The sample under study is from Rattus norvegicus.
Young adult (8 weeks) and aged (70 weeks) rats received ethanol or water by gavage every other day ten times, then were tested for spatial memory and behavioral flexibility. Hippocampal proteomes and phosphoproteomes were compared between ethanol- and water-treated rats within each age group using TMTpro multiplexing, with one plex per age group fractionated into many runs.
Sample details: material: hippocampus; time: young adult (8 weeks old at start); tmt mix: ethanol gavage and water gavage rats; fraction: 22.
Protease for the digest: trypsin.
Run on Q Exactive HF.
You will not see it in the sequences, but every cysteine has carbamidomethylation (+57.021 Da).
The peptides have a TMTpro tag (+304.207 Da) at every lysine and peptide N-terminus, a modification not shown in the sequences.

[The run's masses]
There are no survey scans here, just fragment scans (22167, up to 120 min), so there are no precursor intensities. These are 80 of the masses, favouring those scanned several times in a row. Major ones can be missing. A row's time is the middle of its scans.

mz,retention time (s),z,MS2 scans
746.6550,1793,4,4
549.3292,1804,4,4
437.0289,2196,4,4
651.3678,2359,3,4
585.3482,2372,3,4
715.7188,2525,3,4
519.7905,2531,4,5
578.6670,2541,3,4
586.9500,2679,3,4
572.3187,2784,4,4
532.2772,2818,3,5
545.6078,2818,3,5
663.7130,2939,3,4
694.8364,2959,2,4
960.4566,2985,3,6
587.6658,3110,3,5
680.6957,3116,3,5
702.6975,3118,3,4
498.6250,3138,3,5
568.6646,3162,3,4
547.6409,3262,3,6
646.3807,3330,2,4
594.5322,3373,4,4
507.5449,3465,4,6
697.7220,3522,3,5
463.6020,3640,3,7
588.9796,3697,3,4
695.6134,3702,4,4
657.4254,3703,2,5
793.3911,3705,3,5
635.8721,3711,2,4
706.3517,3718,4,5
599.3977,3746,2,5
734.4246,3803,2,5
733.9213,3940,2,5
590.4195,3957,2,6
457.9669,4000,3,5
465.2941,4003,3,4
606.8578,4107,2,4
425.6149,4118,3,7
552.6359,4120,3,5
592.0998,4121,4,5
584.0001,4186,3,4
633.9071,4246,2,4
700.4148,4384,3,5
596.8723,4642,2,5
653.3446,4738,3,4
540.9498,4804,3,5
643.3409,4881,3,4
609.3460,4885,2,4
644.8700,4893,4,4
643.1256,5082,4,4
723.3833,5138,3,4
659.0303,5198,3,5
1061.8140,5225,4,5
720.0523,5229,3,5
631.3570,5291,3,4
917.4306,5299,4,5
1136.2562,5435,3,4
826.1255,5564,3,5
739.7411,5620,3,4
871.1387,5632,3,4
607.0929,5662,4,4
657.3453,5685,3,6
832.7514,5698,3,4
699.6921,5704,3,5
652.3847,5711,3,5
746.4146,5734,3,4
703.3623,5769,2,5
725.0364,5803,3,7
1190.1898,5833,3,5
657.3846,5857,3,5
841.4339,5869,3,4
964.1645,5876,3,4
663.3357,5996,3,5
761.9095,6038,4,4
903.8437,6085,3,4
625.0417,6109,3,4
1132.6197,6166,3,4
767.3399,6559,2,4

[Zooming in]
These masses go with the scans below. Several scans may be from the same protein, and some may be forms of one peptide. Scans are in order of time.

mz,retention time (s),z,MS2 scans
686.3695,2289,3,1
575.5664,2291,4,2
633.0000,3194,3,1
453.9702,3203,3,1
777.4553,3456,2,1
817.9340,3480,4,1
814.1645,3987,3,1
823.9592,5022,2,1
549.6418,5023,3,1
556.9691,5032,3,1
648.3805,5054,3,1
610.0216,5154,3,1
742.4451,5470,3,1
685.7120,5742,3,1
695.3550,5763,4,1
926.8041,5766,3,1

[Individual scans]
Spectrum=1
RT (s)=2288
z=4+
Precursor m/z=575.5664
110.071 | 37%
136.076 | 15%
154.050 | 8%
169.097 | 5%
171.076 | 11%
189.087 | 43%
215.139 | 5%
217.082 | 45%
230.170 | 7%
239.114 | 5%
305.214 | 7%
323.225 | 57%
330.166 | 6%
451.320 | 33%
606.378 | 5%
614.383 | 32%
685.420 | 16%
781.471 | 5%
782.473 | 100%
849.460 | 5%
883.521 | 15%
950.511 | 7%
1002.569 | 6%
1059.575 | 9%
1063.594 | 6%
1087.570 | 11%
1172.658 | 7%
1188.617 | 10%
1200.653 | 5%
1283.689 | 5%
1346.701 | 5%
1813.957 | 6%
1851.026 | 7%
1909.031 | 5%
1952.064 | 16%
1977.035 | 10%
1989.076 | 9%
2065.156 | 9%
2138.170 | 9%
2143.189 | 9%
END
ID: SELTSIEQSHTPAYK
Confidence: 90%
Annotated peaks:
* 110.07 = imm(H)
* 136.08 = imm(Y)
* 169.10 = internal-PA
* 171.08 = internal-TS-H2O
* 189.09 = internal-TS
* 215.14 = internal-LT
* 239.11 = internal-HT
* 305.21 = cleaved tag
* 330.17 = internal-SIE
* 451.32 = y1
* 606.38 = a3
* 614.38 = y2
* 685.42 = y3
* 782.47 = y4
* 883.52 = y5
* 1002.57 = y6-H2O
* 1346.70 = y9-H2O

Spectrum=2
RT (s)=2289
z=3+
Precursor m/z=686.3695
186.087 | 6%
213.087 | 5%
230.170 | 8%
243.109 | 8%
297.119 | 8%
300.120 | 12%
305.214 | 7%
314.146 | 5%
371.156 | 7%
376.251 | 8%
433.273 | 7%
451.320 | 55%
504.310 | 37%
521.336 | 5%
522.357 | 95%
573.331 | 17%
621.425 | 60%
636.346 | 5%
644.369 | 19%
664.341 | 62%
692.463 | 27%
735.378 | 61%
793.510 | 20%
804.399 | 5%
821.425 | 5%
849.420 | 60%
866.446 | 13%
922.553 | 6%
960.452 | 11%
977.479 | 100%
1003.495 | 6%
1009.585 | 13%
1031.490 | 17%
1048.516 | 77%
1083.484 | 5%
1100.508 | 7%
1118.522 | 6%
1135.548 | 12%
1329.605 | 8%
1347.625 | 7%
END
ID: AGACANQASETAVAK
Confidence: 99%
Annotated peaks:
* 186.09 = internal-AN
* 243.11 = internal-NQ
* 305.21 = cleaved tag
* 314.15 = internal-ANQ
* 376.25 = b1
* 433.27 = b2
* 451.32 = y1
* 504.31 = b3
* 522.36 = y2
* 621.43 = y3
* 636.35 = a4
* 664.34 = b4
* 692.46 = y4
* 735.38 = b5
* 793.51 = y5
* 804.40 = y13-NH3++
* 821.43 = a6
* 849.42 = b6
* 922.55 = y6
* 960.45 = b7-NH3
* 977.48 = b7
* 1009.59 = y7
* 1031.49 = b8-NH3
* 1048.52 = b8
* 1118.52 = b9-NH3
* 1135.55 = b9
* 1347.63 = b11-H2O

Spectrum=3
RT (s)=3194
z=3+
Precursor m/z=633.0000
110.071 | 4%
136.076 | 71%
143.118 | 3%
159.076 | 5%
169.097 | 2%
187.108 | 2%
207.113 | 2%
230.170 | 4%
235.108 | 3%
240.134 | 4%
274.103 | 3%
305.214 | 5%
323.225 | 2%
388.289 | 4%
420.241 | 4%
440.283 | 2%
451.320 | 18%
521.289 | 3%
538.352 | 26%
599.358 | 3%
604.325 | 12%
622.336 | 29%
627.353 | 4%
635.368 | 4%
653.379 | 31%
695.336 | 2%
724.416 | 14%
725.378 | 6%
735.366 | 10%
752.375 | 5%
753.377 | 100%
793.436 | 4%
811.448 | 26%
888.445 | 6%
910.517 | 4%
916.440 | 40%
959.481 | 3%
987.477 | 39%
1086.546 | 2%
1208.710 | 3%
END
ID: DTTMYAVSADSK
Confidence: 99%
Annotated peaks:
* 136.08 = imm(Y)
* 159.08 = internal-SA
* 169.10 = internal-VS-H2O
* 187.11 = internal-VS
* 207.11 = internal-YA-CO
* 235.11 = internal-YA
* 274.10 = internal-SAD
* 305.21 = cleaved tag
* 420.24 = b1
* 451.32 = y1
* 521.29 = b2
* 538.35 = y2
* 604.33 = b3-H2O
* 622.34 = b3
* 635.37 = y3-H2O
* 653.38 = y3
* 724.42 = y4
* 725.38 = a4
* 735.37 = b4-H2O
* 753.38 = b4
* 793.44 = y5-H2O
* 811.45 = y5
* 888.45 = a5
* 910.52 = y6
* 916.44 = b5
* 959.48 = a6
* 987.48 = b6
* 1086.55 = b7

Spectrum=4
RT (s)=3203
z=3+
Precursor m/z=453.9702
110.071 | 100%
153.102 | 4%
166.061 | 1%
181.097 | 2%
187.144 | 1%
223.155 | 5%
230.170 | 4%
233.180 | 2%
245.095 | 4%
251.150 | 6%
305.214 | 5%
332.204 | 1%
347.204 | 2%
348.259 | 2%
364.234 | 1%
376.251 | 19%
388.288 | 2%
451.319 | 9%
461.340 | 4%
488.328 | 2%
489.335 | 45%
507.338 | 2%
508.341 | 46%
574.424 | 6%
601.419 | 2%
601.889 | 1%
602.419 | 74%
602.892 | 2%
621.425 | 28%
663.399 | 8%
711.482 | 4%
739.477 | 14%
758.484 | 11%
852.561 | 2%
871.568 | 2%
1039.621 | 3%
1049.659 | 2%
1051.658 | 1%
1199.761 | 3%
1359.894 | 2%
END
ID: AILHLGK
Confidence: 99%
Annotated peaks:
* 110.07 = imm(H)
* 223.16 = internal-LH-CO
* 251.15 = internal-LH
* 305.21 = cleaved tag
* 348.26 = a1
* 364.23 = internal-ILH
* 376.25 = b1
* 451.32 = y1
* 461.34 = a2
* 489.34 = b2
* 508.34 = y2
* 574.42 = a3
* 602.42 = b3
* 621.43 = y3
* 711.48 = a4
* 739.48 = b4
* 758.48 = y4
* 852.56 = b5
* 871.57 = y5
* 1359.89 = prec

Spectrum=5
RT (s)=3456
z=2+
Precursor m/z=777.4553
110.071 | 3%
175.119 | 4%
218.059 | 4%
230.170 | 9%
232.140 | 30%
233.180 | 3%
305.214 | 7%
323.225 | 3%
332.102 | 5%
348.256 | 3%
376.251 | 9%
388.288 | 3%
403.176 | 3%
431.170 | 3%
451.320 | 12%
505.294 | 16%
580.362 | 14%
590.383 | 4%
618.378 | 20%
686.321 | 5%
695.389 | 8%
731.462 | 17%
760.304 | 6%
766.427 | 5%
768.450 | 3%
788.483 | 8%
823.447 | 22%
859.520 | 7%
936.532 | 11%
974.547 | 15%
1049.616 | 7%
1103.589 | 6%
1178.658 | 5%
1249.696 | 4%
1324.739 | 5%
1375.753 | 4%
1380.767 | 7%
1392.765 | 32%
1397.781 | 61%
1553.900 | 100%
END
ID: AELLGADEK
Confidence: 99%
Annotated peaks:
* 305.21 = cleaved tag
* 348.26 = a1
* 376.25 = b1
* 451.32 = y1
* 505.29 = b2
* 580.36 = y2
* 590.38 = a3
* 618.38 = b3
* 695.39 = y3
* 731.46 = b4
* 766.43 = y4
* 768.45 = prec-H2O++
* 788.48 = b5
* 823.45 = y5
* 859.52 = b6
* 936.53 = y6
* 974.55 = b7
* 1049.62 = y7
* 1103.59 = b8
* 1178.66 = y8
* 1553.90 = prec

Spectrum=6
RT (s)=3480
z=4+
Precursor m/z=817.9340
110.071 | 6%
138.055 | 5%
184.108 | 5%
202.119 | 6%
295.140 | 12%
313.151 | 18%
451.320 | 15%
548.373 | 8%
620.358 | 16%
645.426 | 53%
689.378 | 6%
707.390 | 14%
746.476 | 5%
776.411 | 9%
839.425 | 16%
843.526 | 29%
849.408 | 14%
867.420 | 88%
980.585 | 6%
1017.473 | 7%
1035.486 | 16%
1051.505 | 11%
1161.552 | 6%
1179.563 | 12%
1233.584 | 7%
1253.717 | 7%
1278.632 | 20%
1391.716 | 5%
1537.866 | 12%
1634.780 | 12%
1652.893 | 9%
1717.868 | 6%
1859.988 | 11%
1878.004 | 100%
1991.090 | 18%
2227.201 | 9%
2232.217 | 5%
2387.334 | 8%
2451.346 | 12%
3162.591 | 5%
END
ID: SLDSCPSQVLPQDGQVTATHPTPPK
Confidence: 99%
Annotated peaks:
* 110.07 = imm(H)
* 295.14 = internal-PSQ-H2O
* 313.15 = internal-PSQ
* 451.32 = y1
* 548.37 = y2
* 620.36 = b3
* 645.43 = y3
* 689.38 = b4-H2O
* 707.39 = b4
* 746.48 = y4
* 839.43 = a5
* 843.53 = y5
* 849.41 = b5-H2O
* 867.42 = b5
* 980.59 = y6
* 1051.51 = b7
* 1161.55 = b8-H2O
* 1179.56 = b8
* 1253.72 = y9
* 1278.63 = b9
* 1391.72 = b10
* 1537.87 = y12
* 1652.89 = y13
* 1859.99 = y15-H2O
* 1878.00 = y15
* 1991.09 = y16

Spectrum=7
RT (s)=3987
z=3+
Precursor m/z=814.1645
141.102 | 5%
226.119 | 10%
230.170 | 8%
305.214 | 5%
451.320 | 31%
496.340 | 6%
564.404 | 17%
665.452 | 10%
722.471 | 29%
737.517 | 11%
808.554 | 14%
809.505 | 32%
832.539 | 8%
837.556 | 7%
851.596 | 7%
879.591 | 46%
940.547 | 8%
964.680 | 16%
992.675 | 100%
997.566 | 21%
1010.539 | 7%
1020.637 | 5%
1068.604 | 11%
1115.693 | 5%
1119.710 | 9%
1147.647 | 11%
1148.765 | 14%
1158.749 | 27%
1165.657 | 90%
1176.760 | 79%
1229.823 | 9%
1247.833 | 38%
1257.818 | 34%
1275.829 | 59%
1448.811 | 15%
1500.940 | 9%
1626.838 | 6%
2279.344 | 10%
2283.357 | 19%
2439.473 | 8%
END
ID: KAALPSVPAGMSGTLK
Confidence: 99%
Annotated peaks:
* 226.12 = internal-PAG
* 305.21 = cleaved tag
* 451.32 = y1
* 564.40 = y2
* 665.45 = y3
* 722.47 = y4
* 737.52 = b1
* 808.55 = b2
* 809.51 = y5
* 851.60 = a3
* 879.59 = b3
* 940.55 = y6
* 964.68 = a4
* 992.68 = b4
* 997.57 = y7
* 1068.60 = y8
* 1147.65 = y9-H2O
* 1148.77 = a6
* 1158.75 = b6-H2O
* 1165.66 = y9
* 1176.76 = b6
* 1247.83 = a7
* 1257.82 = b7-H2O
* 1275.83 = b7
* 1448.81 = y12
* 1500.94 = b10

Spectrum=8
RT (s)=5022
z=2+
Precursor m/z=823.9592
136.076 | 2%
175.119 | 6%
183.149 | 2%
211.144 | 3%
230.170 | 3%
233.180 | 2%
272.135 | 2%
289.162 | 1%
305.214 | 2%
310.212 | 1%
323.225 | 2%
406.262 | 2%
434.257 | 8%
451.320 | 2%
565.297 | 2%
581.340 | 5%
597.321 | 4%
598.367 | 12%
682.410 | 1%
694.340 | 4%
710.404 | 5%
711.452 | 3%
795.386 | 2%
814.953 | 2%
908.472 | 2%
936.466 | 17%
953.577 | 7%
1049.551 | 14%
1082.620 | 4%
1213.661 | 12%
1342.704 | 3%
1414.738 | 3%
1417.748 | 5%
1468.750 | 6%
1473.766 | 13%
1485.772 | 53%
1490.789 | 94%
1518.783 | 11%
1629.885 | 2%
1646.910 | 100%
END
ID: EMEELIPLVNR
Confidence: 99%
Annotated peaks:
* 175.12 = y1
* 272.14 = y2-NH3
* 289.16 = y2
* 305.21 = cleaved tag
* 310.21 = internal-PLV
* 406.26 = a1
* 434.26 = b1
* 565.30 = b2
* 581.34 = y5-NH3
* 598.37 = y5
* 694.34 = b3
* 711.45 = y6
* 814.95 = prec-H2O++
* 908.47 = a5
* 936.47 = b5
* 953.58 = y8
* 1049.55 = b6
* 1082.62 = y9
* 1213.66 = y10
* 1646.91 = prec

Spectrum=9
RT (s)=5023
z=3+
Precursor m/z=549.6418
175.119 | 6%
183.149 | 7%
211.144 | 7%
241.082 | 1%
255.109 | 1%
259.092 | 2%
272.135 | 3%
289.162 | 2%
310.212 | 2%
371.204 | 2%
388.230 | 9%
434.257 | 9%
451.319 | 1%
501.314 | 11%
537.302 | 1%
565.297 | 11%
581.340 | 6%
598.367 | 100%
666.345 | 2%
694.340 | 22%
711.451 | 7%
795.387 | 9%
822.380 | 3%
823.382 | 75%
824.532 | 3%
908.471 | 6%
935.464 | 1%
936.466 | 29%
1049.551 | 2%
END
The same neutral mass as scan 8, in a different charge state and at about the same time. The peaks in common include that scan's b2, b3, b5, b6, y1, y2, y5 and y6.
ID: EMEELIPLVNR
Confidence: 99%
Annotated peaks:
* 175.12 = y1
* 183.15 = internal-IP-CO
* 211.14 = internal-IP
* 241.08 = internal-EE-H2O
* 259.09 = internal-EE
* 272.14 = y2-NH3
* 289.16 = y2
* 310.21 = internal-PLV
* 371.20 = y3-NH3
* 388.23 = y3
* 434.26 = b1
* 501.31 = y4
* 537.30 = a2
* 565.30 = b2
* 581.34 = y5-NH3
* 598.37 = y5
* 666.35 = a3
* 694.34 = b3
* 711.45 = y6
* 795.39 = a4
* 823.38 = b4
* 824.53 = y7
* 908.47 = a5
* 936.47 = b5
* 1049.55 = b6

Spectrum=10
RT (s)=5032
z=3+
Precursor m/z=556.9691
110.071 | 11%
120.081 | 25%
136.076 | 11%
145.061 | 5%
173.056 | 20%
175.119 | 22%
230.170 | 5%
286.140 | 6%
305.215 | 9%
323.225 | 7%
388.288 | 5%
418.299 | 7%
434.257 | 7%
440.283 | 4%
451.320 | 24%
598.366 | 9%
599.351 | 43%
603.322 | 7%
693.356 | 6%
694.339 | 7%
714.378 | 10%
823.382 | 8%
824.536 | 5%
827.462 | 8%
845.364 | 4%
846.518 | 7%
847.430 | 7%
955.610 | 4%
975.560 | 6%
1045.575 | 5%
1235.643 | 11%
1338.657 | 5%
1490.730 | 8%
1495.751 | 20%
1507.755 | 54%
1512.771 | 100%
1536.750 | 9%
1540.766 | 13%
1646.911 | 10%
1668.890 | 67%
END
ID: EMEELIPLVNR with a sodium ion in place of a proton (+21.982 Da) (unlocalised)
Confidence: 40%
Annotated peaks:
* 175.12 = y1
* 305.22 = cleaved tag
* 434.26 = b1
* 598.37 = y5
* 694.34 = b3
* 824.54 = y7
* 845.36 = b4
* 975.56 = y8
* 1235.64 = y10
* 1668.89 = prec

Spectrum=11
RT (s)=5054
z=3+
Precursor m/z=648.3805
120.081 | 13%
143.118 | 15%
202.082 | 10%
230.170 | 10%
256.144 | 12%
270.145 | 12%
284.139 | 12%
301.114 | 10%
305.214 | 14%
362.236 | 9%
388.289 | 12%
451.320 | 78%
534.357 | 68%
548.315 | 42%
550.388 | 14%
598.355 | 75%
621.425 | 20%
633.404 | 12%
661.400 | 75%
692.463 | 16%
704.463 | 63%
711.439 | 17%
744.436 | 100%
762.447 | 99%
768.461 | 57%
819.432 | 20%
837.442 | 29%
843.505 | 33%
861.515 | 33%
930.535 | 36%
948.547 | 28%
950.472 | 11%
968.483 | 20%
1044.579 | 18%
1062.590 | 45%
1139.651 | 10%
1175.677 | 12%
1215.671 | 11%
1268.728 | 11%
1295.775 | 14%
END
ID: GWLTVSNIGIM(+15.99)K
Confidence: 99%
Annotated peaks:
* 202.08 = internal-SN
* 305.21 = cleaved tag
* 362.24 = b1
* 451.32 = y1
* 534.36 = y2-CH4SO
* 548.32 = b2
* 598.36 = y2
* 633.40 = a3
* 661.40 = b3
* 704.46 = y4-CH4SO
* 711.44 = y3
* 744.44 = b4-H2O
* 762.45 = b4
* 768.46 = y4
* 843.51 = b5-H2O
* 861.52 = b5
* 930.54 = b6-H2O
* 948.55 = b6
* 1044.58 = b7-H2O
* 1062.59 = b7
* 1175.68 = b8
* 1215.67 = b9-NH3
Probably mixed in: WTSASMPWAAVK (3+, m/z 648.36): y2 550.39, y3 621.43, y4 692.46, b5 837.44, b6 968.48

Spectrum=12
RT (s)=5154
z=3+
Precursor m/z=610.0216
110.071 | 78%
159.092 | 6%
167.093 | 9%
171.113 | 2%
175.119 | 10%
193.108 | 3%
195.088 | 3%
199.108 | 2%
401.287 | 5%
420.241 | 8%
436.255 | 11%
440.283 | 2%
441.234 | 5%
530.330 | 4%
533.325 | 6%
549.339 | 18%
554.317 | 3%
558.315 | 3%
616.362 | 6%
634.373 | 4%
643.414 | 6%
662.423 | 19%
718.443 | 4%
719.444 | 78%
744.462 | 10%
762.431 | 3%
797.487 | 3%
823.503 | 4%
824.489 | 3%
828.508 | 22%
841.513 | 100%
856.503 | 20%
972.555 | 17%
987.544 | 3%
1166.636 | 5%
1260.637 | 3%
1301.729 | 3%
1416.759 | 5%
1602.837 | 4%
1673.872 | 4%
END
ID: MLLGHMPTIELLR
Confidence: 99%
Annotated peaks:
* 110.07 = imm(H)
* 167.09 = internal-GH-CO
* 171.11 = internal-LG
* 175.12 = y1
* 195.09 = internal-GH
* 199.11 = internal-PT
* 401.29 = y3
* 436.26 = b1
* 441.23 = internal-PTIE
* 530.33 = y4
* 549.34 = b2
* 554.32 = internal-PTIEL
* 643.41 = y5
* 662.42 = b3
* 719.44 = b4
* 744.46 = y6
* 823.50 = y7-H2O
* 824.49 = y7-NH3
* 828.51 = a5
* 841.51 = y7
* 856.50 = b5
* 972.56 = y8
* 987.54 = b6
* 1166.64 = y10

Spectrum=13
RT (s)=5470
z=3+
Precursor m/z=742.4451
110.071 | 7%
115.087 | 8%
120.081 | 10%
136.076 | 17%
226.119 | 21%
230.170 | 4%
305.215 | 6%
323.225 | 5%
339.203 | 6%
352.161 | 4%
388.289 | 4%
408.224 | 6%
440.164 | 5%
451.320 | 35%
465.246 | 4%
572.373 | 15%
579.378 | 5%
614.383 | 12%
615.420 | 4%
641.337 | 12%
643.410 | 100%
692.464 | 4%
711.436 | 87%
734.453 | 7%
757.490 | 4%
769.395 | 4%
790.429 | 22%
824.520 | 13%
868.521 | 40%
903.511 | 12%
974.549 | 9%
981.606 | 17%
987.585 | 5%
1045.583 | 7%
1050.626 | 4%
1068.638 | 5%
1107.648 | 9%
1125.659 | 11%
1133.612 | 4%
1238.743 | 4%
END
ID: GPLAPQISGLYLPYK
Confidence: 99%
Annotated peaks:
* 136.08 = imm(Y)
* 226.12 = internal-PQ
* 305.22 = cleaved tag
* 339.20 = internal-PQI
* 451.32 = y1
* 572.37 = b3
* 614.38 = y2
* 643.41 = b4
* 711.44 = y3
* 824.52 = y4
* 868.52 = b6
* 981.61 = b7
* 987.59 = y5
* 1050.63 = b8-H2O
* 1068.64 = b8
* 1107.65 = b9-H2O
* 1125.66 = b9
* 1238.74 = b10
Probably mixed in: ELENLAAMDLELQK (3+, m/z 742.42): y2 579.38, y3 692.46, b4 790.43, b5 903.51, b6 974.55, b7 1045.58

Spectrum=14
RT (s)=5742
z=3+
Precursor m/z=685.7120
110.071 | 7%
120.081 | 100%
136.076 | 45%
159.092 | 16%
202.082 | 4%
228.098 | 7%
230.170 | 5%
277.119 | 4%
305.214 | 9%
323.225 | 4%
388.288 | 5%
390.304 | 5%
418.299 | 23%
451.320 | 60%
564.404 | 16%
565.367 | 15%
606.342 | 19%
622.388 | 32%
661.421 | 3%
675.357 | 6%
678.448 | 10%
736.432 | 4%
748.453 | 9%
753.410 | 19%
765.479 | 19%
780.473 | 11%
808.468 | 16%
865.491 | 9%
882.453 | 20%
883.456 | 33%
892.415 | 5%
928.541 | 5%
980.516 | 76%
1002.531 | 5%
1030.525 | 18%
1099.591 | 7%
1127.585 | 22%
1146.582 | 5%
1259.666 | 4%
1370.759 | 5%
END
ID: IFGWGDFYSNIK
Confidence: 99%
Annotated peaks:
* 120.08 = imm(F)
* 136.08 = imm(Y)
* 159.09 = imm(W)
* 202.08 = internal-SN
* 305.21 = cleaved tag
* 390.30 = a1
* 418.30 = b1
* 451.32 = y1
* 564.40 = y2
* 565.37 = b2
* 622.39 = b3
* 661.42 = y3-NH3
* 678.45 = y3
* 748.45 = y4-NH3
* 765.48 = y4
* 780.47 = a4
* 808.47 = b4
* 865.49 = b5
* 928.54 = y5
* 980.52 = b6
* 1099.59 = a7
* 1127.59 = b7

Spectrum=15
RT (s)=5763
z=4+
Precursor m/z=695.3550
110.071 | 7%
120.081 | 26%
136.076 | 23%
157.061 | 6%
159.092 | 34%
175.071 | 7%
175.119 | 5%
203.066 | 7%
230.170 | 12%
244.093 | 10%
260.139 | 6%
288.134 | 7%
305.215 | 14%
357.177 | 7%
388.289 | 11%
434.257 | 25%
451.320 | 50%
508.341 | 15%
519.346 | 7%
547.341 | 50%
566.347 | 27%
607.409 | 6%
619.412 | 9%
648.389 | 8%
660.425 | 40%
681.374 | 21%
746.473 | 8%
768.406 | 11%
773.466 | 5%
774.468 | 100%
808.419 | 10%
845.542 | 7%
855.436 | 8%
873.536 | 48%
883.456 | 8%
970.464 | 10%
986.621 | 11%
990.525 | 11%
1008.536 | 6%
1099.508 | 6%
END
ID: ELLNVIQDYTWEDSSDDK
Confidence: 99%
Annotated peaks:
* 136.08 = imm(Y)
* 157.06 = internal-SS-H2O
* 159.09 = imm(W)
* 175.07 = internal-SS
* 203.07 = internal-DS
* 244.09 = internal-QD
* 260.14 = internal-TW-CO
* 288.13 = internal-TW
* 305.22 = cleaved tag
* 357.18 = internal-IQD
* 434.26 = b1
* 451.32 = y1
* 519.35 = a2
* 547.34 = b2
* 566.35 = y2
* 660.43 = b3
* 681.37 = y3
* 746.47 = a4
* 768.41 = y4
* 774.47 = b4
* 845.54 = a5
* 855.44 = y5
* 873.54 = b5
* 970.46 = y6
* 986.62 = b6
* 1099.51 = y7

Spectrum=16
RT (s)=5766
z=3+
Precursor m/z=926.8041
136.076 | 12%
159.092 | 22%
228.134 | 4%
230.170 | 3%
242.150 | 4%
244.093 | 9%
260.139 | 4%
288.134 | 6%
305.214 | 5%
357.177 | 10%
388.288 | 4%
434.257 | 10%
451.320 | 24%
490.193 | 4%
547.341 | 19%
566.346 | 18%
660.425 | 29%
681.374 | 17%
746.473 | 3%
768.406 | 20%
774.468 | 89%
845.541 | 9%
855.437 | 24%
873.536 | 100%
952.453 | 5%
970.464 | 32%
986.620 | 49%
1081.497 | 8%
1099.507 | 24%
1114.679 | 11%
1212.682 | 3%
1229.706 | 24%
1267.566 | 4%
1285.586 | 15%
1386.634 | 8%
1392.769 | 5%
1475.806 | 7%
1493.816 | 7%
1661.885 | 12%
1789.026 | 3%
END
The same neutral mass as scan 15, in a different charge state and at about the same time. Recurring here: that scan's b6, y1, y2, y3, y4, y5, y6 and y7.
ID: ELLNVIQDYTWEDSSDDK
Confidence: 99%
Annotated peaks:
* 136.08 = imm(Y)
* 159.09 = imm(W)
* 228.13 = internal-LN
* 242.15 = internal-IQ
* 244.09 = internal-QD
* 260.14 = internal-TW-CO
* 288.13 = internal-TW
* 305.21 = cleaved tag
* 357.18 = internal-IQD
* 434.26 = b1
* 451.32 = y1
* 547.34 = b2
* 566.35 = y2
* 660.43 = b3
* 681.37 = y3
* 746.47 = a4
* 768.41 = y4
* 774.47 = b4
* 845.54 = a5
* 855.44 = y5
* 873.54 = b5
* 952.45 = y6-H2O
* 970.46 = y6
* 986.62 = b6
* 1081.50 = y7-H2O
* 1099.51 = y7
* 1114.68 = b7
* 1212.68 = b8-NH3
* 1229.71 = b8
* 1267.57 = y8-H2O
* 1285.59 = y8
* 1386.63 = y9
* 1392.77 = b9
* 1475.81 = b10-H2O
* 1493.82 = b10
* 1661.89 = b11-H2O

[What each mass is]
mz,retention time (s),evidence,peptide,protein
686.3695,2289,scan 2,AGACANQASETAVAK,Acly
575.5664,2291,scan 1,SELTSIEQSHTPAYK,Btbd8
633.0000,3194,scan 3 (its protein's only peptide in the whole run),DTTMYAVSADSK,Pmpca (rests on one peptide)
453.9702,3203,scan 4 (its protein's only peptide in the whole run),AILHLGK,Htatip2 (rests on one peptide)
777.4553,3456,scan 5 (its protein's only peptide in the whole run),AELLGADEK,Slc29a2 (rests on one peptide)
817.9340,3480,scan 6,SLDSCPSQVLPQDGQVTATHPTPPK,Btbd8
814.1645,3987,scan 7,KAALPSVPAGMSGTLK,Btbd8
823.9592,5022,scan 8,EMEELIPLVNR,Dnm3
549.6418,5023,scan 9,EMEELIPLVNR,Dnm3
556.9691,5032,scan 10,EMEELIPLVNR with a sodium ion in place of a proton (+21.982 Da); the site is not settled (only a guess),"Dnm3, if the peptide is right"
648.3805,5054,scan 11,GWLTVSNIGIM(+15.99)K,Dnm3
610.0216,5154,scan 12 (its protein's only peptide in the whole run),MLLGHMPTIELLR,Pcid2 (rests on one peptide)
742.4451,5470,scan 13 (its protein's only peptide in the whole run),GPLAPQISGLYLPYK,Nt5e (rests on one peptide)
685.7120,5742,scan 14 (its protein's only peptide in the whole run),IFGWGDFYSNIK,Nxph3 (rests on one peptide)
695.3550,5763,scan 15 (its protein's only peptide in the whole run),ELLNVIQDYTWEDSSDDK,Vps35l (rests on one peptide)
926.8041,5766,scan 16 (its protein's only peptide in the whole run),ELLNVIQDYTWEDSSDDK,Vps35l (rests on one peptide)

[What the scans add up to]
- Scans 1, 6 and 7: 3 peptides of BTB/POZ domain-containing protein 8 (Btbd8, D4A0X3). These scans cover residues 1023-1037, 1102-1117 and 1561-1585 of its 1749 residues.
- Scans 8, 9 and 11: 2 peptides of Dynamin-3 (Dnm3, Q08877). These scans cover residues 5-15 and 530-541 of its 869 residues. Scan 10 may belong here too.